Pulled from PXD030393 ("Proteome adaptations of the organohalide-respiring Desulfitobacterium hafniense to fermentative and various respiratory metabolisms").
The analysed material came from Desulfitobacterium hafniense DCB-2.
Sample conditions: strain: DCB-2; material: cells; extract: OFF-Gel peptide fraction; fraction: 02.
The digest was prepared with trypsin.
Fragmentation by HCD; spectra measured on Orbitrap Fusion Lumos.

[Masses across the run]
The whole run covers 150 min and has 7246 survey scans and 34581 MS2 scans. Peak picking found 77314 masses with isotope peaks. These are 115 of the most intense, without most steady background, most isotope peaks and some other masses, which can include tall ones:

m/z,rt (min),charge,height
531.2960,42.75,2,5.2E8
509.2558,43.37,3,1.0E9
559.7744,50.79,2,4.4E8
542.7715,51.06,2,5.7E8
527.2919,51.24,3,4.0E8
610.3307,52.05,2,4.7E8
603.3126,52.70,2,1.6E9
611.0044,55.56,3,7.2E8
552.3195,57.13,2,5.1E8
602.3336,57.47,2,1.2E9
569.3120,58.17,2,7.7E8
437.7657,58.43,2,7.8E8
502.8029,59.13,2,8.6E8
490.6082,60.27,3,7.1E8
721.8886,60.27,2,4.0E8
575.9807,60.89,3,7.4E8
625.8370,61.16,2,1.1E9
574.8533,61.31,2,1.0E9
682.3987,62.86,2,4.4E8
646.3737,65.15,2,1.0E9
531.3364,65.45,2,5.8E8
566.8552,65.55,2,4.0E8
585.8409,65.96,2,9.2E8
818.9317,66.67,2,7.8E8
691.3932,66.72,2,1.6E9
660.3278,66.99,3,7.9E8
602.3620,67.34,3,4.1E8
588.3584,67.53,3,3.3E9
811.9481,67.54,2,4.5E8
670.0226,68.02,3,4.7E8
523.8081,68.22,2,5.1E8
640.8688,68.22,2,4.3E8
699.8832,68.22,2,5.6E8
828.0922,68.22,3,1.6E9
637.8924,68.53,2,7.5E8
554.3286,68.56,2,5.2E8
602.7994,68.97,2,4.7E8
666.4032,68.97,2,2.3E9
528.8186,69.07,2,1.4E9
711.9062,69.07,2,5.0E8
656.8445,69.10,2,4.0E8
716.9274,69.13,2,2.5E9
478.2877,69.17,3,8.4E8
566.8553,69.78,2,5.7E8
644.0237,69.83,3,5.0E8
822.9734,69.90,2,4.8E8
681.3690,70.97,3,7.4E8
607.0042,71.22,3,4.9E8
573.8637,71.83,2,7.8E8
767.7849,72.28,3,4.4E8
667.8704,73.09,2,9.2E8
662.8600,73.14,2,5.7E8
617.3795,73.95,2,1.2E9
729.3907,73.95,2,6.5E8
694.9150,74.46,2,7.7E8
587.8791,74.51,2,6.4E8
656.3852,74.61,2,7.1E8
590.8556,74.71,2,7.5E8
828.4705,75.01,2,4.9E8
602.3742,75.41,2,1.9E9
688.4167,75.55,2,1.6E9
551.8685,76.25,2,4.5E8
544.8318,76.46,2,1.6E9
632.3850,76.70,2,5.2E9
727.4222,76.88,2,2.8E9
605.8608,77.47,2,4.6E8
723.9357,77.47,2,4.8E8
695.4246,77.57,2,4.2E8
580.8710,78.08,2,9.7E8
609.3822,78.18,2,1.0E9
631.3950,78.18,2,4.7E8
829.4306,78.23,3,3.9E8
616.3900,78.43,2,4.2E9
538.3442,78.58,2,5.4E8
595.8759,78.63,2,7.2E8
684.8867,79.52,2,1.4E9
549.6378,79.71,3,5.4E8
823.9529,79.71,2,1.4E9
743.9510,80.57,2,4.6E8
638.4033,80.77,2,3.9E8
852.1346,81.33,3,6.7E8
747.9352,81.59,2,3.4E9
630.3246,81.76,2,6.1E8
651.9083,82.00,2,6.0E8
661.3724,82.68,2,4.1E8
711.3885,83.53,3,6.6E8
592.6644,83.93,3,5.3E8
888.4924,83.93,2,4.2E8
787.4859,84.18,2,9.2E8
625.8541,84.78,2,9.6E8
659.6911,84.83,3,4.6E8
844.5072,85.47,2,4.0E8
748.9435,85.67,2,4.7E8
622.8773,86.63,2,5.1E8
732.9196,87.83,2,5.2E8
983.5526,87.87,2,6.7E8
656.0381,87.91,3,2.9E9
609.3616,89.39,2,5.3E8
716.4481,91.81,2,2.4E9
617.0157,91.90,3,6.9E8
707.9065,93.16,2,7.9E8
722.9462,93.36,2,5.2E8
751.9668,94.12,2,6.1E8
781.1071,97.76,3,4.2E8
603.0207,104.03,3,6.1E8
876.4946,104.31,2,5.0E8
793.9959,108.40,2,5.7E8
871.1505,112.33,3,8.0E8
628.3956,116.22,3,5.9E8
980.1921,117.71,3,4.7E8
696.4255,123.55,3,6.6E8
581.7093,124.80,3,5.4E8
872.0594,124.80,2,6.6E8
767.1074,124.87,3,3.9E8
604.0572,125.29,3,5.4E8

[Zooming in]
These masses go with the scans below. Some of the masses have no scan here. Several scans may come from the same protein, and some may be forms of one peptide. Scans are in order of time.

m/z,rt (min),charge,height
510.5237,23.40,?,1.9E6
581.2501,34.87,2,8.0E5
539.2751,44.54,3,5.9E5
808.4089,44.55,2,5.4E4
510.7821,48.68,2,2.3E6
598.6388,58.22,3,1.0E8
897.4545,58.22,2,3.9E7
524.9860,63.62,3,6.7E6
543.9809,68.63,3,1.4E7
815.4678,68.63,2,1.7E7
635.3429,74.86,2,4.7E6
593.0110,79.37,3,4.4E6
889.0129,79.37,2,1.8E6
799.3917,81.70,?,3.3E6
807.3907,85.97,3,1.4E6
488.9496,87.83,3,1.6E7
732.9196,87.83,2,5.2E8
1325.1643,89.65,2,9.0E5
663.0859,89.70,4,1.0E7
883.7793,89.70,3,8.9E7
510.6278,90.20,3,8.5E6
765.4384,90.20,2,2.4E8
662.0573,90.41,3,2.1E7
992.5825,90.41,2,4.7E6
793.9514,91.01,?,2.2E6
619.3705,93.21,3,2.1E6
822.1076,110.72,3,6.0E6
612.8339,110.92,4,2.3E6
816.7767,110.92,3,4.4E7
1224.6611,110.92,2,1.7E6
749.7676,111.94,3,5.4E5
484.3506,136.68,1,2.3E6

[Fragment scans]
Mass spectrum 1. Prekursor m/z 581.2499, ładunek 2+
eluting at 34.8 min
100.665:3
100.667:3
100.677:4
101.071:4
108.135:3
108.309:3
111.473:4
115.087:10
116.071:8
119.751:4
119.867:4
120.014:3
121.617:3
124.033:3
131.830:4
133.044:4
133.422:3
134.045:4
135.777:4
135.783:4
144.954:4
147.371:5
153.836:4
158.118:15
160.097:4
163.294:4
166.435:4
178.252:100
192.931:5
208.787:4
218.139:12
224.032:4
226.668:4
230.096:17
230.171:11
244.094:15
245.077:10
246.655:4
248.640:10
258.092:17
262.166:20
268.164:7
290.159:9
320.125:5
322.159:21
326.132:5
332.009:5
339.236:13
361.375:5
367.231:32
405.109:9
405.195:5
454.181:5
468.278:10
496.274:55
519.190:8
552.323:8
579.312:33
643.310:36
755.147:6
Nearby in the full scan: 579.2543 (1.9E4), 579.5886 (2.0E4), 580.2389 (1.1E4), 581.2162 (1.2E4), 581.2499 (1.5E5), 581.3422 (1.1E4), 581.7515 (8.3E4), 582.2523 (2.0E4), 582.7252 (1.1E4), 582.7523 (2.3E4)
Peptide: [TMT6plex]-HEM[Oxidation]PC[Carbamidomethyl]QD
Posterior probability: 95%
Other possibilities: -
Protein: Glutamate synthase (NADPH), homotetrameric (Dhaf_3501, B8FQ58)
Peaks accounted for: 134.05 = y1; 519.19 = y4; 367.23 = b1; 496.27 = b2; 643.31 = b3; 244.09 = y2-H2O; 245.08 = y2-NH3; 405.11 = y3-NH3; 579.31 = b3-CH4SO; 339.24 = a1; 468.28 = a2; 101.07 = Q immonium; 133.04 = C(cam) immonium; 230.17 = intact tag

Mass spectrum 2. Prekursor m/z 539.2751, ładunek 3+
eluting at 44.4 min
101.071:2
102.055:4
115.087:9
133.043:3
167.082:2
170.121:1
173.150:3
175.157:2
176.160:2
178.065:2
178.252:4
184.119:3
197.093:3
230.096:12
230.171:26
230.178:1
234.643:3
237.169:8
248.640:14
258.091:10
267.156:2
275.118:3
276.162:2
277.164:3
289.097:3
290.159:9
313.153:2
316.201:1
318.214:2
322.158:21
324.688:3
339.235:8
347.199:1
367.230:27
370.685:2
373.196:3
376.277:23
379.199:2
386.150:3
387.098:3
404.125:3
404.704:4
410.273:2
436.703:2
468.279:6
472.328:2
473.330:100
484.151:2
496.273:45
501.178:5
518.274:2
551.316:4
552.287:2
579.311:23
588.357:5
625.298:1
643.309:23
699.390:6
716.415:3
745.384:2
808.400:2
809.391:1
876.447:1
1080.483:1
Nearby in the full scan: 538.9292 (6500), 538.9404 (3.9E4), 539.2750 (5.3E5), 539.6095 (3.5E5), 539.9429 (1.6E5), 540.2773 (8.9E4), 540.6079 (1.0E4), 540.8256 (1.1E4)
Relative to scan 1, this peptide measures about 454.32 Da heavier. The peaks in common include that scan's b1, b2 and b3. Moved by the same mass: scan 1's y1 to 588.36 (y3 here).
Peptide: [TMT6plex]-HEM[Oxidation]PC[Carbamidomethyl]QDPK[TMT6plex]
Posterior probability: 99%
Other possibilities: -
Protein: Glutamate synthase (NADPH), homotetrameric (Dhaf_3501, B8FQ58)
Peaks accounted for: 376.28 = y1; 473.33 = y2; 237.17 = y2++; 588.36 = y3; 716.42 = y4; 876.45 = y5; 625.30 = y8++; 367.23 = b1; 184.12 = b1++; 496.27 = b2; 248.64 = b2++; 643.31 = b3; 322.16 = b3++; 370.69 = b4++; 699.39 = y4-NH3; 579.31 = b3-CH4SO; 313.15 = b3-H2O++; 339.24 = a1; 468.28 = a2; 808.40 = precursor++; 230.10 = internal PC[Carbamidomethyl]-CO; 258.09 = internal PC[Carbamidomethyl]; 289.10 = internal C[Carbamidomethyl]Q; 386.15 = internal PC[Carbamidomethyl]Q; 404.13 = internal C[Carbamidomethyl]QD; 501.18 = internal PC[Carbamidomethyl]QD; 101.07 = Q immonium; 102.06 = E immonium; 133.04 = C(cam) immonium; 230.17 = intact tag

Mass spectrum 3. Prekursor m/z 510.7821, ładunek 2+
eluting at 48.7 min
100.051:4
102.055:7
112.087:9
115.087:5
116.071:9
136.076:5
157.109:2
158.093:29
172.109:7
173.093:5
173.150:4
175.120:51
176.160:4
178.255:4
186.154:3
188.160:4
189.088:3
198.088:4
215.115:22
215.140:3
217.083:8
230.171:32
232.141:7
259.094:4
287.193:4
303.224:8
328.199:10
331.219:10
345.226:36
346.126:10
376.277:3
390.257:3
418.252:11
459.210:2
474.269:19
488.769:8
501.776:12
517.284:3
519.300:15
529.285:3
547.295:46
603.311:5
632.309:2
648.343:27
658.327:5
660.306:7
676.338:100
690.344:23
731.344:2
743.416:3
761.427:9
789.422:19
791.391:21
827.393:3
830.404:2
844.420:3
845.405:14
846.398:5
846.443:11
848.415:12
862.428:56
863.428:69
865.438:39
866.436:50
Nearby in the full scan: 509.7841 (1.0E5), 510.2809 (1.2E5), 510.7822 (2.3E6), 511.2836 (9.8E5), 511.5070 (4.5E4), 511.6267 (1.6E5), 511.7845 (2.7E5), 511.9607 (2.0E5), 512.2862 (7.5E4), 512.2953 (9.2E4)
Peptide: [TMT6plex]-TSEELGR
Posterior probability: 99%
Other possibilities: -
Protein: Polynucleotide adenylyltransferase region (Dhaf_2393, B8FTI8)
Peaks accounted for: 175.12 = y1; 232.14 = y2; 345.23 = y3; 474.27 = y4; 603.31 = y5; 690.34 = y6; 331.22 = b1; 418.25 = b2; 547.30 = b3; 676.34 = b4; 789.42 = b5; 846.44 = b6; 157.11 = y1-H2O; 158.09 = y1-NH3; 215.12 = y2-NH3; 328.20 = y3-NH3; 529.29 = b3-H2O; 658.33 = b4-H2O; 303.22 = a1; 390.26 = a2; 519.30 = a3; 648.34 = a4; 761.43 = a5; 501.78 = precursor-H2O++; 189.09 = internal SE-CO; 217.08 = internal SE; 259.09 = internal EE; 346.13 = internal SEE; 459.21 = internal SEEL; 102.06 = E immonium; 112.09 = R-NH3 immonium; 230.17 = intact tag

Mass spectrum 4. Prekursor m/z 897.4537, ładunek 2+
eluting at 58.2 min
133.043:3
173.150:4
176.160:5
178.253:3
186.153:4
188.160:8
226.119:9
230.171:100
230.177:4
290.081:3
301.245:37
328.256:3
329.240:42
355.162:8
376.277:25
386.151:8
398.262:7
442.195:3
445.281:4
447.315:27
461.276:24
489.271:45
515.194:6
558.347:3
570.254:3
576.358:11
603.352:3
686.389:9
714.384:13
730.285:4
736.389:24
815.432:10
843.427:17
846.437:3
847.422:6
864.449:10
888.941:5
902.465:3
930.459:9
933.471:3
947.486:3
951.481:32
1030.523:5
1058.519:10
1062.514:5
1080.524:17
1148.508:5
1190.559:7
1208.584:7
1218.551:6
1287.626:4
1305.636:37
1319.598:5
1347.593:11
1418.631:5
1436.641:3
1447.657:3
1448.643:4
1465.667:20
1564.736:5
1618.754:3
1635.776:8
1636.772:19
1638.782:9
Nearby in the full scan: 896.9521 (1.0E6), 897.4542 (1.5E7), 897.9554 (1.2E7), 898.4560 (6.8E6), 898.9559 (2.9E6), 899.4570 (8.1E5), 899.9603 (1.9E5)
Peptide: [TMT6plex]-VC[Carbamidomethyl]PQESQC[Carbamidomethyl]EAK[TMT6plex]
Posterior probability: 99%
Other possibilities: -
Protein: Glutamate synthase (NADPH), homotetrameric (Dhaf_3501, B8FQ58)
Peaks accounted for: 376.28 = y1; 447.32 = y2; 576.36 = y3; 736.39 = y4; 864.45 = y5; 951.48 = y6; 1080.52 = y7; 1208.58 = y8; 1305.64 = y9; 1465.67 = y10; 329.24 = b1; 489.27 = b2; 714.38 = b4; 843.43 = b5; 930.46 = b6; 1058.52 = b7; 1218.55 = b8; 1347.59 = b9; 1418.63 = b10; 558.35 = y3-H2O; 846.44 = y5-H2O; 847.42 = y5-NH3; 933.47 = y6-H2O; 1062.51 = y7-H2O; 1287.63 = y9-H2O; 1447.66 = y10-H2O; 1448.64 = y10-NH3; 301.25 = a1; 461.28 = a2; 686.39 = a4; 815.43 = a5; 902.47 = a6; 1030.52 = a7; 1190.56 = a8; 1319.60 = a9; 888.94 = precursor-NH3++; 226.12 = internal PQ; 290.08 = internal C[Carbamidomethyl]E; 355.16 = internal PQE; 386.15 = internal C[Carbamidomethyl]PQ; 442.20 = internal PQES; 515.19 = internal C[Carbamidomethyl]PQE; 570.25 = internal PQESQ; 730.29 = internal PQESQC[Carbamidomethyl]; 133.04 = C(cam) immonium; 230.17 = intact tag

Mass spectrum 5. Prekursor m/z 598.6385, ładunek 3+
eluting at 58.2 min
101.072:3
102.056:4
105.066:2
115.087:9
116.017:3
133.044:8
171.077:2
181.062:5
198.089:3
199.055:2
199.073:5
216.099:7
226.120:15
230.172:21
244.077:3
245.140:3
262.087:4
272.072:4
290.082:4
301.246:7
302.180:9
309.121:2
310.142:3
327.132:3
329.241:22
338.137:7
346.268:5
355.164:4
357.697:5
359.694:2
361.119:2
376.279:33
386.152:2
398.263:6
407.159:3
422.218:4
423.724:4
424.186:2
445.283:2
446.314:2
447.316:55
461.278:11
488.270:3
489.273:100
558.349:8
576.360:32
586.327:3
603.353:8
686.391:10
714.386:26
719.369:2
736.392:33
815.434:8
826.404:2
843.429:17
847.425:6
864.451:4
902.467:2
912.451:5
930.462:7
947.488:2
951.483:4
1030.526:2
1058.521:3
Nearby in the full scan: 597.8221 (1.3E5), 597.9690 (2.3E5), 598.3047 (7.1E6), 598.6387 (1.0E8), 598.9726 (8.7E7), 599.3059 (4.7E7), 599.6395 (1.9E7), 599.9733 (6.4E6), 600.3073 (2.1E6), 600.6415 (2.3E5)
Same neutral mass as scan 4, in a different charge state and at about the same time. Shared peaks include scan 4's b6, b7, y1, y2, y3, y4, y5 and y6.
Peptide: [TMT6plex]-VC[Carbamidomethyl]PQESQC[Carbamidomethyl]EAK[TMT6plex]
Posterior probability: 99%
Other possibilities: -
Protein: Glutamate synthase (NADPH), homotetrameric (Dhaf_3501, B8FQ58)
Peaks accounted for: 376.28 = y1; 447.32 = y2; 576.36 = y3; 736.39 = y4; 864.45 = y5; 951.48 = y6; 329.24 = b1; 489.27 = b2; 586.33 = b3; 714.39 = b4; 843.43 = b5; 930.46 = b6; 1058.52 = b7; 558.35 = y3-H2O; 719.37 = y4-NH3; 359.69 = y4-H2O++; 847.43 = y5-NH3; 423.72 = y5-H2O++; 826.40 = b5-NH3; 912.45 = b6-H2O; 301.25 = a1; 461.28 = a2; 686.39 = a4; 815.43 = a5; 902.47 = a6; 1030.53 = a7; 198.09 = internal SQ-H2O; 216.10 = internal SQ; 226.12 = internal PQ; 262.09 = internal C[Carbamidomethyl]E-CO; 272.07 = internal C[Carbamidomethyl]E-H2O; 290.08 = internal C[Carbamidomethyl]E; 355.16 = internal PQE; 361.12 = internal C[Carbamidomethyl]EA; 386.15 = internal C[Carbamidomethyl]PQ; 101.07 = Q immonium; 102.06 = E immonium; 133.04 = C(cam) immonium; 230.17 = intact tag

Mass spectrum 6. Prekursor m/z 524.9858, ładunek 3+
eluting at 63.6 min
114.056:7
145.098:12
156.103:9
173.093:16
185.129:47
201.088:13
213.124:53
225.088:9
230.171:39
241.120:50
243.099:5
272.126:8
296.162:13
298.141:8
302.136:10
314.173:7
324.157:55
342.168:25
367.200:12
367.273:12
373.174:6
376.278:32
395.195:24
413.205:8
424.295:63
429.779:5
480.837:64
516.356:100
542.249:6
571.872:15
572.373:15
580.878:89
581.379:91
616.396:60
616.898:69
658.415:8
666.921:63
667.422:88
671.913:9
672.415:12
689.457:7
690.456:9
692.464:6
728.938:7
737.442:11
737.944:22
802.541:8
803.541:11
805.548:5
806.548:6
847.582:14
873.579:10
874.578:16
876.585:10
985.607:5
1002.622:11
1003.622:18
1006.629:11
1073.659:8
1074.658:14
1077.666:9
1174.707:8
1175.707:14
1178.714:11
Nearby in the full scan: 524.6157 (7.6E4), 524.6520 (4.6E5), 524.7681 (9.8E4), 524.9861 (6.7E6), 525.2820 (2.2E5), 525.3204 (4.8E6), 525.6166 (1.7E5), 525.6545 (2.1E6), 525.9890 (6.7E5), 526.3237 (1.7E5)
Peptide: [TMT6plex]-ADFYGGK[TMT6plex]K[TMT6plex]
Posterior probability: 30%
Other possibilities: -
Protein: Polynucleotide adenylyltransferase region (Dhaf_2393, B8FTI8), if the peptide is right
Peaks accounted for: 376.28 = y1; 367.27 = y2++; 847.58 = y4; 424.30 = y4++; 230.17 = intact tag

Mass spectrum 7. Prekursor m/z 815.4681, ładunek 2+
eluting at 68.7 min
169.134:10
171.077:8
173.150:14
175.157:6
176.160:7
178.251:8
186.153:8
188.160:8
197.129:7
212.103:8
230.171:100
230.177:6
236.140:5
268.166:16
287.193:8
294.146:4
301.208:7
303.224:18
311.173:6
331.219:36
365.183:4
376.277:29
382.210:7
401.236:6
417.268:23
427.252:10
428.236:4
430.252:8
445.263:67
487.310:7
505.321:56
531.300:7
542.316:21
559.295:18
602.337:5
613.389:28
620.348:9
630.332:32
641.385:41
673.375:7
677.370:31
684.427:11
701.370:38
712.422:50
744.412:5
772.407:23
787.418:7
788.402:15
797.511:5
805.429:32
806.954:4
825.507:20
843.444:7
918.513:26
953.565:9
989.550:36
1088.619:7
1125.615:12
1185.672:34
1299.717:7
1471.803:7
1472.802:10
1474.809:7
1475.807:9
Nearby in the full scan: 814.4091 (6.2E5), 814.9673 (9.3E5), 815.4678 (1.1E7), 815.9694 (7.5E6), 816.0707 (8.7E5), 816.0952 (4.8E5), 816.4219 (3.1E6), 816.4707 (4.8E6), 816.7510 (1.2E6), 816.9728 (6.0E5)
Peptide: [TMT6plex]-TNPVAIQGDEK[TMT6plex]
Posterior probability: 99%
Other possibilities: -
Protein: Glutamate synthase (NADPH), homotetrameric (Dhaf_3501, B8FQ58)
Peaks accounted for: 376.28 = y1; 505.32 = y2; 620.35 = y3; 677.37 = y4; 805.43 = y5; 918.51 = y6; 989.55 = y7; 1088.62 = y8; 1185.67 = y9; 1299.72 = y10; 331.22 = b1; 445.26 = b2; 542.32 = b3; 641.39 = b4; 712.42 = b5; 825.51 = b6; 953.57 = b7; 1125.62 = b9; 487.31 = y2-H2O; 602.34 = y3-H2O; 787.42 = y5-H2O; 788.40 = y5-NH3; 427.25 = b2-H2O; 428.24 = b2-NH3; 303.22 = a1; 417.27 = a2; 613.39 = a4; 684.43 = a5; 797.51 = a6; 806.95 = precursor-NH3++; 169.13 = internal PV-CO; 197.13 = internal PV; 212.10 = internal NP; 268.17 = internal PVA; 311.17 = internal NPV; 382.21 = internal NPVA; 230.17 = intact tag

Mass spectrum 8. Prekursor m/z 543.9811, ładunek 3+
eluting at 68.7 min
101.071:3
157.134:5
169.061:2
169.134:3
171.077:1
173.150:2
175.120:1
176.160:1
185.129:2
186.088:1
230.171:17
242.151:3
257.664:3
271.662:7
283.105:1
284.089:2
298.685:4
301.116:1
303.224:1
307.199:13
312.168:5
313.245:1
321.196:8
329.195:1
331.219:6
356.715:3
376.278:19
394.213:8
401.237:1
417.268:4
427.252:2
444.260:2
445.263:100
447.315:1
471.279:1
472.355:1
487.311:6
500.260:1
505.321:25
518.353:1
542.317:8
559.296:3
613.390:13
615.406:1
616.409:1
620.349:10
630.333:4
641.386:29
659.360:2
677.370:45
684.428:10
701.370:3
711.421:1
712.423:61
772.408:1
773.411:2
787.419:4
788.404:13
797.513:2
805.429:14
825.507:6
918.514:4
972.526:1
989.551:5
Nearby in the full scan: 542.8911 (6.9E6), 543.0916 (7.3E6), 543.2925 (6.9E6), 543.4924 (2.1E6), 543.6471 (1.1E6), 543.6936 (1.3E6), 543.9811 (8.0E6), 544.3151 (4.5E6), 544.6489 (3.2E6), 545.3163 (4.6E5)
Same neutral mass as scan 7, at another charge and at about the same time. Recurring here: that scan's b6, y1, y2, y3, y4, y5, y6 and y7.
Peptide: [TMT6plex]-TNPVAIQGDEK[TMT6plex]
Posterior probability: 99%
Other possibilities: -
Protein: Glutamate synthase (NADPH), homotetrameric (Dhaf_3501, B8FQ58)
Peaks accounted for: 376.28 = y1; 505.32 = y2; 620.35 = y3; 677.37 = y4; 805.43 = y5; 918.51 = y6; 989.55 = y7; 331.22 = b1; 445.26 = b2; 542.32 = b3; 641.39 = b4; 712.42 = b5; 825.51 = b6; 487.31 = y2-H2O; 659.36 = y4-H2O; 787.42 = y5-H2O; 788.40 = y5-NH3; 394.21 = y5-H2O++; 972.53 = y7-NH3; 427.25 = b2-H2O; 303.22 = a1; 417.27 = a2; 613.39 = a4; 684.43 = a5; 797.51 = a6; 157.13 = internal AI-CO; 185.13 = internal AI; 186.09 = internal QG; 242.15 = internal IQ; 301.12 = internal QGD; 101.07 = Q immonium; 230.17 = intact tag

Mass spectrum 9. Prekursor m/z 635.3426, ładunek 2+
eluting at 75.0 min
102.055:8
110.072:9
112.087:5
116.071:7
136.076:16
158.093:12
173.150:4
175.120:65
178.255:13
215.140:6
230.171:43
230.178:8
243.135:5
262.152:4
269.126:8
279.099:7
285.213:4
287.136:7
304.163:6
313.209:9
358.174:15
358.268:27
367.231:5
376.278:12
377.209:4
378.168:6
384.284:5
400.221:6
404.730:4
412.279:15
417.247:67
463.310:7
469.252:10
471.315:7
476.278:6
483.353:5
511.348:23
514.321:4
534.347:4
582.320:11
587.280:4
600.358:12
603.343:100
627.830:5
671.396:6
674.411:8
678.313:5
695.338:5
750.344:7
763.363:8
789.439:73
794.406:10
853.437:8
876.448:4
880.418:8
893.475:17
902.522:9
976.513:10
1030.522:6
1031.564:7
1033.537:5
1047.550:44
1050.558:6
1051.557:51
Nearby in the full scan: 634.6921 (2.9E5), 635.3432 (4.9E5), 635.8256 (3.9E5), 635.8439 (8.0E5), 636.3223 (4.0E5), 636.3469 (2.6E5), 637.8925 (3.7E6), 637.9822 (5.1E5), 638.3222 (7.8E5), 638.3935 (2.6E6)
Peptide: [TMT6plex]-M[Oxidation]VVYDLER
Posterior probability: 99%
Other possibilities: -
Protein: Transcriptional regulator, Crp/Fnr family (Dhaf_0714, B8FVZ2)
Peaks accounted for: 175.12 = y1; 304.16 = y2; 417.25 = y3; 695.34 = y5; 794.41 = y6; 893.48 = y7; 377.21 = b1; 476.28 = b2; 853.44 = b5; 158.09 = y1-NH3; 287.14 = y2-NH3; 400.22 = y3-NH3; 678.31 = y5-NH3; 876.45 = y7-NH3; 412.28 = b2-CH4SO; 511.35 = b3-CH4SO; 674.41 = b4-CH4SO; 789.44 = b5-CH4SO; 902.52 = b6-CH4SO; 1031.56 = b7-CH4SO; 603.34 = precursor-CH4SO++; 378.17 = internal VYD; 102.06 = E immonium; 112.09 = R-NH3 immonium; 136.08 = Y immonium; 230.17 = intact tag

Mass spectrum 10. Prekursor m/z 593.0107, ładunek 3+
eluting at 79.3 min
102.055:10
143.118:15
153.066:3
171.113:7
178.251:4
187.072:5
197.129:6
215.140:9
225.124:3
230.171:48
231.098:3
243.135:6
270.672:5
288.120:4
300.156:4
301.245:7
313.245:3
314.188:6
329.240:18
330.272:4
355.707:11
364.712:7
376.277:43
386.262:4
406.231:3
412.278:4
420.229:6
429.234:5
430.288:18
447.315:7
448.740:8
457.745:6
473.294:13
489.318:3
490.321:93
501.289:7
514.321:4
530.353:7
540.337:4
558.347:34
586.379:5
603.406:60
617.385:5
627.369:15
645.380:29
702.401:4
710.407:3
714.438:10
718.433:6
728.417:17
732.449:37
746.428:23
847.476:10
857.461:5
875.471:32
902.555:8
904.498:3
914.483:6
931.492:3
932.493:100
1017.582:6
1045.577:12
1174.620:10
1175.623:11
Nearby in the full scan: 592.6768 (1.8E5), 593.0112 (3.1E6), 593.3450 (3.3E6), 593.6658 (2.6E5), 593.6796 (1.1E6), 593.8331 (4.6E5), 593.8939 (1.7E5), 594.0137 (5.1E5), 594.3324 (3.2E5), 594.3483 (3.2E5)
Peptide: [TMT6plex]-VTQSTEGLELNK[TMT6plex]
Posterior probability: 99%
Other possibilities: -
Protein: Glutamate synthase (NADPH), homotetrameric (Dhaf_3501, B8FQ58)
Peaks accounted for: 376.28 = y1; 490.32 = y2; 603.41 = y3; 732.45 = y4; 902.56 = y6; 329.24 = b1; 430.29 = b2; 558.35 = b3; 645.38 = b4; 746.43 = b5; 875.47 = b6; 932.49 = b7; 1045.58 = b8; 1174.62 = b9; 473.29 = y2-NH3; 586.38 = y3-NH3; 714.44 = y4-H2O; 412.28 = b2-H2O; 540.34 = b3-H2O; 627.37 = b4-H2O; 728.42 = b5-H2O; 857.46 = b6-H2O; 914.48 = b7-H2O; 301.25 = a1; 530.35 = a3; 617.39 = a4; 718.43 = a5; 847.48 = a6; 904.50 = a7; 1017.58 = a8; 143.12 = internal GL-CO; 171.11 = internal GL; 187.07 = internal EG; 215.14 = internal LE-CO; 225.12 = internal LE-H2O; 231.10 = internal TE; 243.14 = internal LE; 288.12 = internal TEG; 300.16 = internal EGL; 102.06 = E immonium; 230.17 = intact tag; 1175.62 = b9 13C

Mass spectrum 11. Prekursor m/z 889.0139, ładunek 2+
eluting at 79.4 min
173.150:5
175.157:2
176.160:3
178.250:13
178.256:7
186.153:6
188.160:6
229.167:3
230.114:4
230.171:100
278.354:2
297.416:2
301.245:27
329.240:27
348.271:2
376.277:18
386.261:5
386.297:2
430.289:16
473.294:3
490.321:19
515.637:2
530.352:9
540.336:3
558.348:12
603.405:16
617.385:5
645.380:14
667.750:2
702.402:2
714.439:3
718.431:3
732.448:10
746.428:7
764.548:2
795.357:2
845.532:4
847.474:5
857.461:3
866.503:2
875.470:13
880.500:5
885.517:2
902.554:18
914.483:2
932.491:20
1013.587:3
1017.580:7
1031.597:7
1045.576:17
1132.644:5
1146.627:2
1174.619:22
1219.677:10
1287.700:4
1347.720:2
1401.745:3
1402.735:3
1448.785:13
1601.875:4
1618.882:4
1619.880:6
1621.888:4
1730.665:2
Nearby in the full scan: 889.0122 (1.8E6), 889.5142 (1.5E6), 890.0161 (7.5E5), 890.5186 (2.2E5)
The same neutral mass as scan 10, at another charge and at about the same time. Recurring here: that scan's b7, b8, b9, y1, y2, y3, y4 and y6.
Peptide: [TMT6plex]-VTQSTEGLELNK[TMT6plex]
Posterior probability: 99%
Other possibilities: -
Protein: Glutamate synthase (NADPH), homotetrameric (Dhaf_3501, B8FQ58)
Peaks accounted for: 376.28 = y1; 490.32 = y2; 603.41 = y3; 732.45 = y4; 845.53 = y5; 902.55 = y6; 1031.60 = y7; 1132.64 = y8; 1219.68 = y9; 1448.79 = y11; 329.24 = b1; 430.29 = b2; 558.35 = b3; 645.38 = b4; 746.43 = b5; 875.47 = b6; 932.49 = b7; 1045.58 = b8; 1174.62 = b9; 1287.70 = b10; 1401.75 = b11; 473.29 = y2-NH3; 714.44 = y4-H2O; 1013.59 = y7-H2O; 540.34 = b3-H2O; 857.46 = b6-H2O; 914.48 = b7-H2O; 301.25 = a1; 530.35 = a3; 617.39 = a4; 718.43 = a5; 847.47 = a6; 1017.58 = a8; 1146.63 = a9; 880.50 = precursor-NH3++; 230.11 = internal TQ; 230.17 = intact tag

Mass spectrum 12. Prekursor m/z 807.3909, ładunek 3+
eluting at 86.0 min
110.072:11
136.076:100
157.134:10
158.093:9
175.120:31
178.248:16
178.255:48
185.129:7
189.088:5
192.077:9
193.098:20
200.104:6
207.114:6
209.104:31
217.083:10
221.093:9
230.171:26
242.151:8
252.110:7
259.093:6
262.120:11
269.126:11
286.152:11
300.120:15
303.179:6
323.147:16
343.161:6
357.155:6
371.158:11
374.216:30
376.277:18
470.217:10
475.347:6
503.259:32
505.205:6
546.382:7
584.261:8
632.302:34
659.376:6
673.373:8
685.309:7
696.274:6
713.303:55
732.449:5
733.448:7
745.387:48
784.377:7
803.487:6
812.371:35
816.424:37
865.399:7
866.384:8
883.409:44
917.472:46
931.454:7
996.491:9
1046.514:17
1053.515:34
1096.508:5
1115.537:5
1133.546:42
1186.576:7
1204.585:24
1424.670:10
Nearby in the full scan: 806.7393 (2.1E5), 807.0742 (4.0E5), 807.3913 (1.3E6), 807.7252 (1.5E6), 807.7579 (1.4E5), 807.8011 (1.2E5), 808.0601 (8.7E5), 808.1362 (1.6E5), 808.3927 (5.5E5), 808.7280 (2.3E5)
Peptide: AHNFNEVALGYASETAIEEAQR
Posterior probability: 99%
Other possibilities: -
Protein: Glutamate synthase (NADPH), homotetrameric (Dhaf_3501, B8FQ58)
Peaks accounted for: 175.12 = y1; 303.18 = y2; 374.22 = y3; 503.26 = y4; 632.30 = y5; 745.39 = y6; 816.42 = y7; 917.47 = y8; 1046.51 = y9; 1133.55 = y10; 1204.59 = y11; 1424.67 = y13; 209.10 = b2; 323.15 = b3; 470.22 = b4; 584.26 = b5; 713.30 = b6; 357.16 = b6++; 812.37 = b7; 883.41 = b8; 996.49 = b9; 1053.52 = b10; 158.09 = y1-NH3; 286.15 = y2-NH3; 1115.54 = y10-H2O; 1186.58 = y11-H2O; 696.27 = b6-NH3; 865.40 = b8-H2O; 866.38 = b8-NH3; 685.31 = a6; 784.38 = a7; 157.13 = internal AL-CO; 185.13 = internal AL; 189.09 = internal SE-CO; 193.10 = internal GY-CO; 200.10 = internal AQ; 217.08 = internal SE; 221.09 = internal GY; 242.15 = internal ALG; 252.11 = internal HN; 259.09 = internal EE; 262.12 = internal NF; 343.16 = internal NEV; 505.21 = internal NFNE; 110.07 = H immonium; 136.08 = Y immonium

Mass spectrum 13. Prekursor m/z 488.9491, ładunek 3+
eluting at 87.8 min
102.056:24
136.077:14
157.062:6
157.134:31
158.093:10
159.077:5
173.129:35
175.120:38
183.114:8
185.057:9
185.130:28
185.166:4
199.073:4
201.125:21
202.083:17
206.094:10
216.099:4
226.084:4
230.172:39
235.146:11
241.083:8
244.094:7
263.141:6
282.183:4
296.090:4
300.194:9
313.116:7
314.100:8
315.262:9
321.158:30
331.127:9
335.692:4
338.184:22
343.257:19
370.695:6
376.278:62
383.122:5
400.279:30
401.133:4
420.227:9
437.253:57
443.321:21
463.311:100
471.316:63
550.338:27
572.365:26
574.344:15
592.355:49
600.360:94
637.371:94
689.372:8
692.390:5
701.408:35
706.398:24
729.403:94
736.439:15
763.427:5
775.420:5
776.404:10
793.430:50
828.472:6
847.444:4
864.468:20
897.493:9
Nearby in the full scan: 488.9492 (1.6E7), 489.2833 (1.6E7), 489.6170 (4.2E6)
Peptide: [TMT6plex]-LGAEEVSIVYR
Posterior probability: 99%
Other possibilities: -
Protein: Glutamate synthase (NADPH), homotetrameric (Dhaf_3501, B8FQ58)
Peaks accounted for: 175.12 = y1; 338.18 = y2; 437.25 = y3; 550.34 = y4; 637.37 = y5; 736.44 = y6; 343.26 = b1; 400.28 = b2; 471.32 = b3; 600.36 = b4; 729.40 = b5; 828.47 = b6; 158.09 = y1-NH3; 321.16 = y2-NH3; 420.23 = y3-NH3; 897.49 = b7-H2O; 315.26 = a1; 443.32 = a3; 572.37 = a4; 701.41 = a5; 173.13 = internal SI-CO; 183.11 = internal SI-H2O; 201.13 = internal SI; 235.15 = internal VY-CO; 263.14 = internal VY; 282.18 = internal VSI-H2O; 300.19 = internal VSI; 102.06 = E immonium; 136.08 = Y immonium; 230.17 = intact tag

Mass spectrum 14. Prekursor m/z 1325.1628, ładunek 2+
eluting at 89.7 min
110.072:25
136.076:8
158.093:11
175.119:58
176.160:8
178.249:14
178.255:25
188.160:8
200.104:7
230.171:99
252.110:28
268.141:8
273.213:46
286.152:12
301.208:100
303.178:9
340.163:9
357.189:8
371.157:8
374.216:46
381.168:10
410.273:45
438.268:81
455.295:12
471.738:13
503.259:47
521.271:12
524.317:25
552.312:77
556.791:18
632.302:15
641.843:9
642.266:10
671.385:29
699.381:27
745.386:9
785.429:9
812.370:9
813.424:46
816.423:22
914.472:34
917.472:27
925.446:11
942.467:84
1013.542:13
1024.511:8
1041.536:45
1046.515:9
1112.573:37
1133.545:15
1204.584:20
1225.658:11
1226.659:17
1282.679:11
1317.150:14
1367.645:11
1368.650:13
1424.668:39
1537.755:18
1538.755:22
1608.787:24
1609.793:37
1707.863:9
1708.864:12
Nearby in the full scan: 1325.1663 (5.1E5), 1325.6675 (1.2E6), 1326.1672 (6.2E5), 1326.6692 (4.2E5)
Relative to scan 12, the neutral mass is about 229.16 Da heavier. Shared peaks include scan 12's y5, y6, y7, y8, y9, y10, y11 and y13. Shifted by that mass: that scan's b2 to 438.27, b3 to 552.31, b4 to 699.38, b5 to 813.42, b6 to 942.47.
Peptide: [TMT6plex]-AHNFNEVALGYASETAIEEAQR
Posterior probability: 99%
Other possibilities: -
Protein: Glutamate synthase (NADPH), homotetrameric (Dhaf_3501, B8FQ58)
Peaks accounted for: 175.12 = y1; 303.18 = y2; 374.22 = y3; 503.26 = y4; 632.30 = y5; 745.39 = y6; 816.42 = y7; 917.47 = y8; 1046.52 = y9; 1133.55 = y10; 1204.58 = y11; 1367.65 = y12; 1424.67 = y13; 1537.76 = y14; 1608.79 = y15; 1707.86 = y16; 301.21 = b1; 438.27 = b2; 552.31 = b3; 699.38 = b4; 813.42 = b5; 942.47 = b6; 1041.54 = b7; 1112.57 = b8; 1225.66 = b9; 1282.68 = b10; 158.09 = y1-NH3; 286.15 = y2-NH3; 357.19 = y3-NH3; 925.45 = b6-NH3; 1024.51 = b7-NH3; 273.21 = a1; 410.27 = a2; 524.32 = a3; 671.39 = a4; 785.43 = a5; 914.47 = a6; 1013.54 = a7; 200.10 = internal AQ; 252.11 = internal HN; 110.07 = H immonium; 136.08 = Y immonium; 230.17 = intact tag; 1226.66 = b9 13C; 1368.65 = y12 13C; 1538.76 = y14 13C; 1609.79 = y15 13C; 1708.86 = y16 13C

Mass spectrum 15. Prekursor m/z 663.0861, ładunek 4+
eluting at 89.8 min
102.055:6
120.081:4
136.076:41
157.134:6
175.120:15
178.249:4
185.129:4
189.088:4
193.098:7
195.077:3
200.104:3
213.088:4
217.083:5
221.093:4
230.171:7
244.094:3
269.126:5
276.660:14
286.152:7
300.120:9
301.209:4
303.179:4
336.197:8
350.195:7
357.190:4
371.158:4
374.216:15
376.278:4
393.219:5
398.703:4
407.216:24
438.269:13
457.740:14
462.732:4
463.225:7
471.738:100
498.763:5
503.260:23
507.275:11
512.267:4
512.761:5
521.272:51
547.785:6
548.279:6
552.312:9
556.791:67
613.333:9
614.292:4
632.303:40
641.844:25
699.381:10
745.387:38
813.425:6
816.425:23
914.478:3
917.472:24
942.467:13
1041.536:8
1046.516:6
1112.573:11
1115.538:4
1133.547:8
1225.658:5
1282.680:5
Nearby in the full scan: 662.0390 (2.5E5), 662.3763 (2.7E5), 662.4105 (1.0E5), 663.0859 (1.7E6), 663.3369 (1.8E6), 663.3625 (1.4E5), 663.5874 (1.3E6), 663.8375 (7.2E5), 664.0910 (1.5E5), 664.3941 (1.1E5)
Same neutral mass as scan 14, in a different charge state and at about the same time. The peaks in common include scan 14's y3, y4, y5, y6, y7, y8, y9 and y10.
Peptide: [TMT6plex]-AHNFNEVALGYASETAIEEAQR
Posterior probability: 99%
Other possibilities: -
Protein: Glutamate synthase (NADPH), homotetrameric (Dhaf_3501, B8FQ58)
Peaks accounted for: 175.12 = y1; 303.18 = y2; 374.22 = y3; 503.26 = y4; 632.30 = y5; 745.39 = y6; 816.43 = y7; 917.47 = y8; 1046.52 = y9; 1133.55 = y10; 301.21 = b1; 438.27 = b2; 552.31 = b3; 276.66 = b3++; 699.38 = b4; 350.20 = b4++; 813.43 = b5; 407.22 = b5++; 942.47 = b6; 471.74 = b6++; 1041.54 = b7; 521.27 = b7++; 1112.57 = b8; 556.79 = b8++; 1225.66 = b9; 613.33 = b9++; 1282.68 = b10; 641.84 = b10++; 286.15 = y2-NH3; 357.19 = y3-NH3; 614.29 = y5-H2O; 1115.54 = y10-H2O; 398.70 = b5-NH3++; 462.73 = b6-H2O++; 463.23 = b6-NH3++; 512.27 = b7-H2O++; 512.76 = b7-NH3++; 547.79 = b8-H2O++; 548.28 = b8-NH3++; 914.48 = a6; 157.13 = internal AL-CO; 185.13 = internal AL; 189.09 = internal SE-CO; 193.10 = internal GY-CO; 200.10 = internal AQ; 217.08 = internal SE; 221.09 = internal GY; 244.09 = internal NE; 102.06 = E immonium; 120.08 = F immonium; 136.08 = Y immonium; 230.17 = intact tag

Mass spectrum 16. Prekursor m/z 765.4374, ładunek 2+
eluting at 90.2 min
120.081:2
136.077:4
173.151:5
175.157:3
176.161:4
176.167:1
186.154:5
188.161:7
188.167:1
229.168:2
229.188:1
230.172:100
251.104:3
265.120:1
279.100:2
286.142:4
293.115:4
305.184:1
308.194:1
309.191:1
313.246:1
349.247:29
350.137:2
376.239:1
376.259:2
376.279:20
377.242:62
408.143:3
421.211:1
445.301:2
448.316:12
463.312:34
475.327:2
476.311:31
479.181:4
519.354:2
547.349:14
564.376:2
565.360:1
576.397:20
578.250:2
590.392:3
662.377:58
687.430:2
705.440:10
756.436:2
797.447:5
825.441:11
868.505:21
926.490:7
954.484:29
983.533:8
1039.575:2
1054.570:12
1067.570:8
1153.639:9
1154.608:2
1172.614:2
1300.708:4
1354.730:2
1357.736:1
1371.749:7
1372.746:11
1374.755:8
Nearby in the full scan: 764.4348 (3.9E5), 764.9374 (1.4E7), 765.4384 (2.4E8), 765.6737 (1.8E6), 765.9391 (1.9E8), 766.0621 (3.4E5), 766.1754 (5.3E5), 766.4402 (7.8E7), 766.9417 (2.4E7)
Peptide: [TMT6plex]-FVADYEISK[TMT6plex]
Posterior probability: 99%
Other possibilities: -
Protein: Glutamate synthase (NADPH), homotetrameric (Dhaf_3501, B8FQ58)
Peaks accounted for: 376.28 = y1; 463.31 = y2; 576.40 = y3; 705.44 = y4; 868.51 = y5; 983.53 = y6; 1054.57 = y7; 1153.64 = y8; 377.24 = b1; 476.31 = b2; 547.35 = b3; 662.38 = b4; 825.44 = b5; 954.48 = b6; 1067.57 = b7; 1154.61 = b8; 445.30 = y2-H2O; 687.43 = y4-H2O; 349.25 = a1; 448.32 = a2; 519.35 = a3; 797.45 = a5; 926.49 = a6; 1039.58 = a7; 756.44 = precursor-H2O++; 251.10 = internal DY-CO; 265.12 = internal YE-CO; 279.10 = internal DY; 286.14 = internal VAD; 293.12 = internal YE; 350.14 = internal ADY; 408.14 = internal DYE; 479.18 = internal ADYE; 120.08 = F immonium; 136.08 = Y immonium; 230.17 = intact tag

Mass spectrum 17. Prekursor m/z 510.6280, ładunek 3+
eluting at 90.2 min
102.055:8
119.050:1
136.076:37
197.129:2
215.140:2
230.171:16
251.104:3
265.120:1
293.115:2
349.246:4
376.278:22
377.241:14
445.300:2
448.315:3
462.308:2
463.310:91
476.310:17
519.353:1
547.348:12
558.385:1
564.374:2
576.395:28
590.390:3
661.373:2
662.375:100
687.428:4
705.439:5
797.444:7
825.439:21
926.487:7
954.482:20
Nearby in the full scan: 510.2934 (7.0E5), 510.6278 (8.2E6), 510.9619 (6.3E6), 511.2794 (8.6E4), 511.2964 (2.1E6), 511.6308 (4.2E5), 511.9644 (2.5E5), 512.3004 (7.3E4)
The same neutral mass as scan 16, in a different charge state and at about the same time. Recurring here: that scan's b3, b4, b5, b6, y1, y2, y3 and y4.
Peptide: [TMT6plex]-FVADYEISK[TMT6plex]
Posterior probability: 99%
Other possibilities: -
Protein: Glutamate synthase (NADPH), homotetrameric (Dhaf_3501, B8FQ58)
Peaks accounted for: 376.28 = y1; 463.31 = y2; 576.40 = y3; 705.44 = y4; 377.24 = b1; 476.31 = b2; 547.35 = b3; 662.38 = b4; 825.44 = b5; 954.48 = b6; 445.30 = y2-H2O; 558.39 = y3-H2O; 687.43 = y4-H2O; 349.25 = a1; 448.32 = a2; 519.35 = a3; 797.44 = a5; 926.49 = a6; 265.12 = internal YE-CO; 293.12 = internal YE; 102.06 = E immonium; 136.08 = Y immonium; 230.17 = intact tag

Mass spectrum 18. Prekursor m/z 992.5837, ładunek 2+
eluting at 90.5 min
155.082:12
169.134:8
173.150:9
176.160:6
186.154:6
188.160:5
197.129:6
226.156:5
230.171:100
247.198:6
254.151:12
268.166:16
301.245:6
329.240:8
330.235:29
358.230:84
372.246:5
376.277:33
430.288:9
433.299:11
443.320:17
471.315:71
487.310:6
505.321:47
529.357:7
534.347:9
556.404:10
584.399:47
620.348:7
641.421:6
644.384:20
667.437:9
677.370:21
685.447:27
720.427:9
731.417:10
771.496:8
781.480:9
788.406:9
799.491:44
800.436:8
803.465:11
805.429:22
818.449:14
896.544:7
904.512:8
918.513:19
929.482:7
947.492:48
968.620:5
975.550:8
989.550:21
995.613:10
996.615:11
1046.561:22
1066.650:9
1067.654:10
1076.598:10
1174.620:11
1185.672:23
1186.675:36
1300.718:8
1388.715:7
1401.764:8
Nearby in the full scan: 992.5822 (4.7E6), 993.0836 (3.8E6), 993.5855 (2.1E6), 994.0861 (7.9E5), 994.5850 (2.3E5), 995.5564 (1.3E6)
Compared with scan 7, the neutral mass is about 354.23 Da heavier. Shared peaks include that scan's y1, y2, y3, y4, y5, y6, y7 and y9. Shifted by that mass: scan 7's b1 to 685.45 (b4 here), b2 to 799.49 (b5 here), b3 to 896.54 (b6 here), b4 to 995.61 (b7 here), b5 to 1066.65 (b8 here).
Peptide: [TMT6plex]-QLLTNPVAIQGDEK[TMT6plex]
Posterior probability: 99%
Other possibilities: -
Protein: Glutamate synthase (NADPH), homotetrameric (Dhaf_3501, B8FQ58)
Peaks accounted for: 376.28 = y1; 505.32 = y2; 620.35 = y3; 677.37 = y4; 805.43 = y5; 918.51 = y6; 989.55 = y7; 1185.67 = y9; 358.23 = b1; 471.32 = b2; 584.40 = b3; 685.45 = b4; 799.49 = b5; 896.54 = b6; 995.61 = b7; 1066.65 = b8; 487.31 = y2-H2O; 788.41 = y5-NH3; 667.44 = b4-H2O; 781.48 = b5-H2O; 330.24 = a1; 443.32 = a2; 556.40 = a3; 771.50 = a5; 169.13 = internal PV-CO; 197.13 = internal PV; 268.17 = internal PVA; 230.17 = intact tag; 996.62 = b7 13C; 1067.65 = b8 13C

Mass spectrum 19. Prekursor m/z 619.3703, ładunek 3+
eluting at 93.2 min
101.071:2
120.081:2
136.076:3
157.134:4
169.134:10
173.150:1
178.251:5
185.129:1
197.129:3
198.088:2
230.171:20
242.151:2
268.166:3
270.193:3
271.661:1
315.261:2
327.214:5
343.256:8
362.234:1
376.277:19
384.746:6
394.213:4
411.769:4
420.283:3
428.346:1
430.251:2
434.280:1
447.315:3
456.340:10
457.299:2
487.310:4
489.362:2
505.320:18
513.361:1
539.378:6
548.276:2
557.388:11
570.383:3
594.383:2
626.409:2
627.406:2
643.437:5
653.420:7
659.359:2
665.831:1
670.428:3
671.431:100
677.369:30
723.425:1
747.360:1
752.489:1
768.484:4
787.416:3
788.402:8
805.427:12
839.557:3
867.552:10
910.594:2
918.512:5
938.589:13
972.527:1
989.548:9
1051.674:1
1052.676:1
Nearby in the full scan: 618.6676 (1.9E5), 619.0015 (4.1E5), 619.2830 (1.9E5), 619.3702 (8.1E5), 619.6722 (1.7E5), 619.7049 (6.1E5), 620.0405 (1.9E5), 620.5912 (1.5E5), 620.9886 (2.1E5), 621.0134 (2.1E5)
Against scan 18, the neutral mass is about 128.06 Da lighter. The peaks in common include scan 18's y1, y2, y4, y5, y6 and y7. Shifted by that mass: scan 18's b2 to 343.26 (b1 here), b3 to 456.34 (b2 here), b4 to 557.39 (b3 here), b5 to 671.43 (b4 here), b6 to 768.48 (b5 here).
Peptide: [TMT6plex]-LLTNPVAIQGDEK[TMT6plex]
Posterior probability: 99%
Other possibilities: -
Protein: Glutamate synthase (NADPH), homotetrameric (Dhaf_3501, B8FQ58)
Peaks accounted for: 376.28 = y1; 505.32 = y2; 677.37 = y4; 805.43 = y5; 918.51 = y6; 989.55 = y7; 343.26 = b1; 456.34 = b2; 557.39 = b3; 671.43 = b4; 768.48 = b5; 867.55 = b6; 938.59 = b7; 1051.67 = b8; 487.31 = y2-H2O; 659.36 = y4-H2O; 787.42 = y5-H2O; 788.40 = y5-NH3; 394.21 = y5-H2O++; 972.53 = y7-NH3; 539.38 = b3-H2O; 653.42 = b4-H2O; 315.26 = a1; 428.35 = a2; 643.44 = a4; 839.56 = a6; 910.59 = a7; 157.13 = internal AI-CO; 169.13 = internal PV-CO; 185.13 = internal AI; 197.13 = internal PV; 242.15 = internal IQ; 268.17 = internal PVA; 101.07 = Q immonium; 230.17 = intact tag; 1052.68 = b8 13C

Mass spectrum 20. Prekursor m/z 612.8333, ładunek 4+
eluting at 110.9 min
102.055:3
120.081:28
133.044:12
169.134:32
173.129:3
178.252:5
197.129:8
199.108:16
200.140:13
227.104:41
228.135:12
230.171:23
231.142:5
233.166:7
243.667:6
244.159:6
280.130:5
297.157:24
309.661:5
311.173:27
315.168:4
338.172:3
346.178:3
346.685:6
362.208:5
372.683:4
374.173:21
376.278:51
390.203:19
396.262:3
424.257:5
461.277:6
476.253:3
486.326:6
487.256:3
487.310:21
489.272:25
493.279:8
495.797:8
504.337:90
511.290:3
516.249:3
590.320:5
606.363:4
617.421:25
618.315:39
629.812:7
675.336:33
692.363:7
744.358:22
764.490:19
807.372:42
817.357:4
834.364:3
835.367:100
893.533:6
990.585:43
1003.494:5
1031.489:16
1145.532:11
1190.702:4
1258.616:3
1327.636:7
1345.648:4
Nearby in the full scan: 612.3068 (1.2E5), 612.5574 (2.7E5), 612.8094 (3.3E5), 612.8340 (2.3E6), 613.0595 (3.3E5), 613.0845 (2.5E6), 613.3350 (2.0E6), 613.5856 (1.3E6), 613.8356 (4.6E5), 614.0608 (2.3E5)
Peptide: [TMT6plex]-C[Carbamidomethyl]VEGC[Carbamidomethyl]PVNISIPEFIQK[TMT6plex]
Posterior probability: 99%
Other possibilities: -
Protein: Glutamate synthase (NADPH), homotetrameric (Dhaf_3501, B8FQ58)
Peaks accounted for: 376.28 = y1; 504.34 = y2; 617.42 = y3; 764.49 = y4; 893.53 = y5; 990.59 = y6; 495.80 = y6++; 1190.70 = y8; 390.20 = b1; 489.27 = b2; 618.32 = b3; 675.34 = b4; 835.37 = b5; 1031.49 = b7; 1145.53 = b8; 1258.62 = b9; 1345.65 = b10; 486.33 = y2-H2O; 487.31 = y2-NH3; 244.16 = y2-NH3++; 817.36 = b5-H2O; 1327.64 = b10-H2O; 362.21 = a1; 461.28 = a2; 590.32 = a3; 807.37 = a5; 1003.49 = a7; 169.13 = internal PV-CO; 197.13 = internal PV; 199.11 = internal PE-CO; 200.14 = internal NI-CO; 227.10 = internal PE; 228.14 = internal NI; 297.16 = internal NIS-H2O; 311.17 = internal PVN; 315.17 = internal NIS; 374.17 = internal PEF; 424.26 = internal PVNI; 487.26 = internal IPEF; 511.29 = internal PVNIS; 102.06 = E immonium; 120.08 = F immonium; 133.04 = C(cam) immonium; 230.17 = intact tag

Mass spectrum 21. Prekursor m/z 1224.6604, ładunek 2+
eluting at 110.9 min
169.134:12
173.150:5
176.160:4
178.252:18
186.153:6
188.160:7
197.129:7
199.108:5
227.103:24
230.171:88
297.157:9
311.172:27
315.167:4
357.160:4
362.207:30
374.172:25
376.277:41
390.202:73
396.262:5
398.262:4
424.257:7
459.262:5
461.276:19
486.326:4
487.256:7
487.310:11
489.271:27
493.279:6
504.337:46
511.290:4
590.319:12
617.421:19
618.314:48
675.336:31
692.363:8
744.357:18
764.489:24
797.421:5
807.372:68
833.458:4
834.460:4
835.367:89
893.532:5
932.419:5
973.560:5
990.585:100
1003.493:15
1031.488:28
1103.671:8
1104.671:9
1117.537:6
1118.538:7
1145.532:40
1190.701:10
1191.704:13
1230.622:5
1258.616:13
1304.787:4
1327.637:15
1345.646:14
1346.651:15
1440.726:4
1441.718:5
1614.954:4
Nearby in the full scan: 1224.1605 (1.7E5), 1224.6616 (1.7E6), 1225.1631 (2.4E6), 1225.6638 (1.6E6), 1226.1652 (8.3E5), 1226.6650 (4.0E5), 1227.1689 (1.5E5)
The same neutral mass as scan 20, at another charge and at about the same time. Shared peaks include that scan's b10, y1, y2, y3, y4, y5, y6 and y8.
Peptide: [TMT6plex]-C[Carbamidomethyl]VEGC[Carbamidomethyl]PVNISIPEFIQK[TMT6plex]
Posterior probability: 99%
Other possibilities: -
Protein: Glutamate synthase (NADPH), homotetrameric (Dhaf_3501, B8FQ58)
Peaks accounted for: 376.28 = y1; 504.34 = y2; 617.42 = y3; 764.49 = y4; 893.53 = y5; 990.59 = y6; 1103.67 = y7; 1190.70 = y8; 390.20 = b1; 489.27 = b2; 618.31 = b3; 675.34 = b4; 835.37 = b5; 932.42 = b6; 1031.49 = b7; 1145.53 = b8; 1258.62 = b9; 1345.65 = b10; 486.33 = y2-H2O; 487.31 = y2-NH3; 973.56 = y6-NH3; 1327.64 = b10-H2O; 1440.73 = b11-H2O; 1441.72 = b11-NH3; 362.21 = a1; 461.28 = a2; 590.32 = a3; 807.37 = a5; 1003.49 = a7; 1117.54 = a8; 1230.62 = a9; 169.13 = internal PV-CO; 197.13 = internal PV; 199.11 = internal PE-CO; 227.10 = internal PE; 297.16 = internal NIS-H2O; 311.17 = internal PVN; 315.17 = internal NIS; 357.16 = internal C[Carbamidomethyl]PV; 374.17 = internal PEF; 424.26 = internal PVNI; 487.26 = internal IPEF; 511.29 = internal PVNIS; 230.17 = intact tag; 1104.67 = y7 13C; 1118.54 = a8 13C; 1191.70 = y8 13C; 1346.65 = b10 13C

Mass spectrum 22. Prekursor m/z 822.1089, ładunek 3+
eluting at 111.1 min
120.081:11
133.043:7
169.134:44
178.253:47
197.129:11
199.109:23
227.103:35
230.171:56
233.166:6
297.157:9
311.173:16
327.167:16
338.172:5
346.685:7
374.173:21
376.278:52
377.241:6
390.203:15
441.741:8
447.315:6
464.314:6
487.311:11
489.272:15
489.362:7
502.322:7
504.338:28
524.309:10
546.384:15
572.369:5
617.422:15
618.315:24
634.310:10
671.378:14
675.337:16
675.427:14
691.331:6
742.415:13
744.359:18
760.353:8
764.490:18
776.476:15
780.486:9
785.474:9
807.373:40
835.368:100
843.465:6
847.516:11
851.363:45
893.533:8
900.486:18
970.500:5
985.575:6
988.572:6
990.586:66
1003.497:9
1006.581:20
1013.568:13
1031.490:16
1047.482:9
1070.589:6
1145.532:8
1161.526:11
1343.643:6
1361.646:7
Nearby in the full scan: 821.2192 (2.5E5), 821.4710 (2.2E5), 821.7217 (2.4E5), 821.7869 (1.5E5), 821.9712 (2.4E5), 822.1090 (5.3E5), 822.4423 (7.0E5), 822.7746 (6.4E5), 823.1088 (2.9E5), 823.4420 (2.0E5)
Peptide: [TMT6plex]-C[Carbamidomethyl]VEGC[Carbamidomethyl]P[Oxidation]VNISIPEFIQK[TMT6plex]
Posterior probability: 50%
Other possibilities: [TMT6plex]-C[Carbamidomethyl]VEGC[Carbamidomethyl]PVNISIP[Oxidation]EFIQK[TMT6plex] [15%]
The doubt is over which residue is modified.
Protein: Glutamate synthase (NADPH), homotetrameric (Dhaf_3501, B8FQ58), if the peptide is right
Peaks accounted for (first sequence): 376.28 = y1; 504.34 = y2; 617.42 = y3; 764.49 = y4; 893.53 = y5; 990.59 = y6; 390.20 = b1; 489.27 = b2; 618.32 = b3; 675.34 = b4; 835.37 = b5; 1047.48 = b7; 1161.53 = b8; 1361.65 = b10; 487.31 = y2-NH3; 1343.64 = b10-H2O; 807.37 = a5; 327.17 = internal P[Oxidation]VN; 374.17 = internal PEF; 120.08 = F immonium; 133.04 = C(cam) immonium; 230.17 = intact tag

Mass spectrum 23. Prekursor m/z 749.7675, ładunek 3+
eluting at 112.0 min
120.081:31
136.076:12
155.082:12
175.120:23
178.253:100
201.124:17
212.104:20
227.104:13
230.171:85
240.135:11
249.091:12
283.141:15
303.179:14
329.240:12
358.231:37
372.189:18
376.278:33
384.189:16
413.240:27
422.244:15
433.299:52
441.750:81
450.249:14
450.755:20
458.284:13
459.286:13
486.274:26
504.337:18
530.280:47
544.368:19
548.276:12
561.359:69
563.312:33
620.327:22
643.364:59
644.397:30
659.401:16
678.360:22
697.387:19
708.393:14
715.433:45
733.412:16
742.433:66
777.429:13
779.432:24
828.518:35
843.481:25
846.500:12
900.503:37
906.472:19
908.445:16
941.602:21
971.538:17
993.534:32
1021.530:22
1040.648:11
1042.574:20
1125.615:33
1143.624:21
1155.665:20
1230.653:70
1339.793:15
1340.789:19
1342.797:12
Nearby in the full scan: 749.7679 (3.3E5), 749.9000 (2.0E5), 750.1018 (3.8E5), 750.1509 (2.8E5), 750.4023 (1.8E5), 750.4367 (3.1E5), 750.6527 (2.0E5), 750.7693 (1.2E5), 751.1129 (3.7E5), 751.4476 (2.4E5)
Peptide: [TMT6plex]-AGGDIVTGAATVILAM[Oxidation]GAGK[TMT6plex]
Posterior probability: 99%
Other possibilities: -
Protein: Glutamate synthase (NADPH), homotetrameric (Dhaf_3501, B8FQ58)
Peaks accounted for: 376.28 = y1; 433.30 = y2; 504.34 = y3; 561.36 = y4; 708.39 = y5; 779.43 = y6; 358.23 = b2; 530.28 = b4; 643.36 = b5; 742.43 = b6; 843.48 = b7; 900.50 = b8; 971.54 = b9; 1042.57 = b10; 1143.62 = b11; 644.40 = y5-CH4SO; 715.43 = y6-CH4SO; 828.52 = y7-CH4SO; 941.60 = y8-CH4SO; 1125.62 = b11-H2O; 230.17 = intact tag

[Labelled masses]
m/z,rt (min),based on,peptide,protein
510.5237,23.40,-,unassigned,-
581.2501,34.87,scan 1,[TMT6plex]-HEM[Oxidation]PC[Carbamidomethyl]QD,"Glutamate synthase (NADPH), homotetrameric (B8FQ58)"
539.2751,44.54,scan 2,[TMT6plex]-HEM[Oxidation]PC[Carbamidomethyl]QDPK[TMT6plex],"Glutamate synthase (NADPH), homotetrameric (B8FQ58)"
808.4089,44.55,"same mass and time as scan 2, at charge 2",[TMT6plex]-HEM[Oxidation]PC[Carbamidomethyl]QDPK[TMT6plex],"Glutamate synthase (NADPH), homotetrameric (B8FQ58)"
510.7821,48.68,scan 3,[TMT6plex]-TSEELGR,Polynucleotide adenylyltransferase region (B8FTI8)
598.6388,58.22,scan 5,[TMT6plex]-VC[Carbamidomethyl]PQESQC[Carbamidomethyl]EAK[TMT6plex],"Glutamate synthase (NADPH), homotetrameric (B8FQ58)"
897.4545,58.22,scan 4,[TMT6plex]-VC[Carbamidomethyl]PQESQC[Carbamidomethyl]EAK[TMT6plex],"Glutamate synthase (NADPH), homotetrameric (B8FQ58)"
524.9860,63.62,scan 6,[TMT6plex]-ADFYGGK[TMT6plex]K[TMT6plex] (only a guess),"Polynucleotide adenylyltransferase region (B8FTI8), if the peptide is right"
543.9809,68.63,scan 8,[TMT6plex]-TNPVAIQGDEK[TMT6plex],"Glutamate synthase (NADPH), homotetrameric (B8FQ58)"
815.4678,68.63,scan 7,[TMT6plex]-TNPVAIQGDEK[TMT6plex],"Glutamate synthase (NADPH), homotetrameric (B8FQ58)"
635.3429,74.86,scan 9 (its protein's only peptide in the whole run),[TMT6plex]-M[Oxidation]VVYDLER,"Transcriptional regulator, Crp/Fnr family (B8FVZ2) (rests on one peptide)"
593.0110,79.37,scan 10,[TMT6plex]-VTQSTEGLELNK[TMT6plex],"Glutamate synthase (NADPH), homotetrameric (B8FQ58)"
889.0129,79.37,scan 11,[TMT6plex]-VTQSTEGLELNK[TMT6plex],"Glutamate synthase (NADPH), homotetrameric (B8FQ58)"
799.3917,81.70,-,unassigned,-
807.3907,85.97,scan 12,AHNFNEVALGYASETAIEEAQR,"Glutamate synthase (NADPH), homotetrameric (B8FQ58)"
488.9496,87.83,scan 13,[TMT6plex]-LGAEEVSIVYR,"Glutamate synthase (NADPH), homotetrameric (B8FQ58)"
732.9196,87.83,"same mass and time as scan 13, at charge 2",[TMT6plex]-LGAEEVSIVYR,"Glutamate synthase (NADPH), homotetrameric (B8FQ58)"
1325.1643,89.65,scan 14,[TMT6plex]-AHNFNEVALGYASETAIEEAQR,"Glutamate synthase (NADPH), homotetrameric (B8FQ58)"
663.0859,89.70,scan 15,[TMT6plex]-AHNFNEVALGYASETAIEEAQR,"Glutamate synthase (NADPH), homotetrameric (B8FQ58)"
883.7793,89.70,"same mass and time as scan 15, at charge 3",[TMT6plex]-AHNFNEVALGYASETAIEEAQR,"Glutamate synthase (NADPH), homotetrameric (B8FQ58)"
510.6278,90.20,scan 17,[TMT6plex]-FVADYEISK[TMT6plex],"Glutamate synthase (NADPH), homotetrameric (B8FQ58)"
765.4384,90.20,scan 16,[TMT6plex]-FVADYEISK[TMT6plex],"Glutamate synthase (NADPH), homotetrameric (B8FQ58)"
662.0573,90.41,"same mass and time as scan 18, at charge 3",[TMT6plex]-QLLTNPVAIQGDEK[TMT6plex],"Glutamate synthase (NADPH), homotetrameric (B8FQ58)"
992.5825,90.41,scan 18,[TMT6plex]-QLLTNPVAIQGDEK[TMT6plex],"Glutamate synthase (NADPH), homotetrameric (B8FQ58)"
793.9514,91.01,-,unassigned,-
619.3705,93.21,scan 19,[TMT6plex]-LLTNPVAIQGDEK[TMT6plex],"Glutamate synthase (NADPH), homotetrameric (B8FQ58)"
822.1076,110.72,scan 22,[TMT6plex]-C[Carbamidomethyl]VEGC[Carbamidomethyl]P[Oxidation]VNISIPEFIQK[TMT6plex] (only a guess),"Glutamate synthase (NADPH), homotetrameric (B8FQ58), if the peptide is right"
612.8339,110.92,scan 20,[TMT6plex]-C[Carbamidomethyl]VEGC[Carbamidomethyl]PVNISIPEFIQK[TMT6plex],"Glutamate synthase (NADPH), homotetrameric (B8FQ58)"
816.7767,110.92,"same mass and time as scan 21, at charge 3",[TMT6plex]-C[Carbamidomethyl]VEGC[Carbamidomethyl]PVNISIPEFIQK[TMT6plex],"Glutamate synthase (NADPH), homotetrameric (B8FQ58)"
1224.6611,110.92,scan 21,[TMT6plex]-C[Carbamidomethyl]VEGC[Carbamidomethyl]PVNISIPEFIQK[TMT6plex],"Glutamate synthase (NADPH), homotetrameric (B8FQ58)"
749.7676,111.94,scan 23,[TMT6plex]-AGGDIVTGAATVILAM[Oxidation]GAGK[TMT6plex],"Glutamate synthase (NADPH), homotetrameric (B8FQ58)"
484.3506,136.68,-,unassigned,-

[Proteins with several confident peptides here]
- Scans 1, 2, 4, 5, 7, 8, 10, 11, 12, 13, 14, 15, 16, 17, 18, 19, 20, 21 and 23: 12 peptides of Glutamate synthase (NADPH), homotetrameric (Dhaf_3501, B8FQ58). These scans cover residues 8-16, 19-40, 49-65, 91-101, 119-127, 301-311, 335-348, 399-410 and 430-449 of its 463 residues. Scan 22 may belong here too.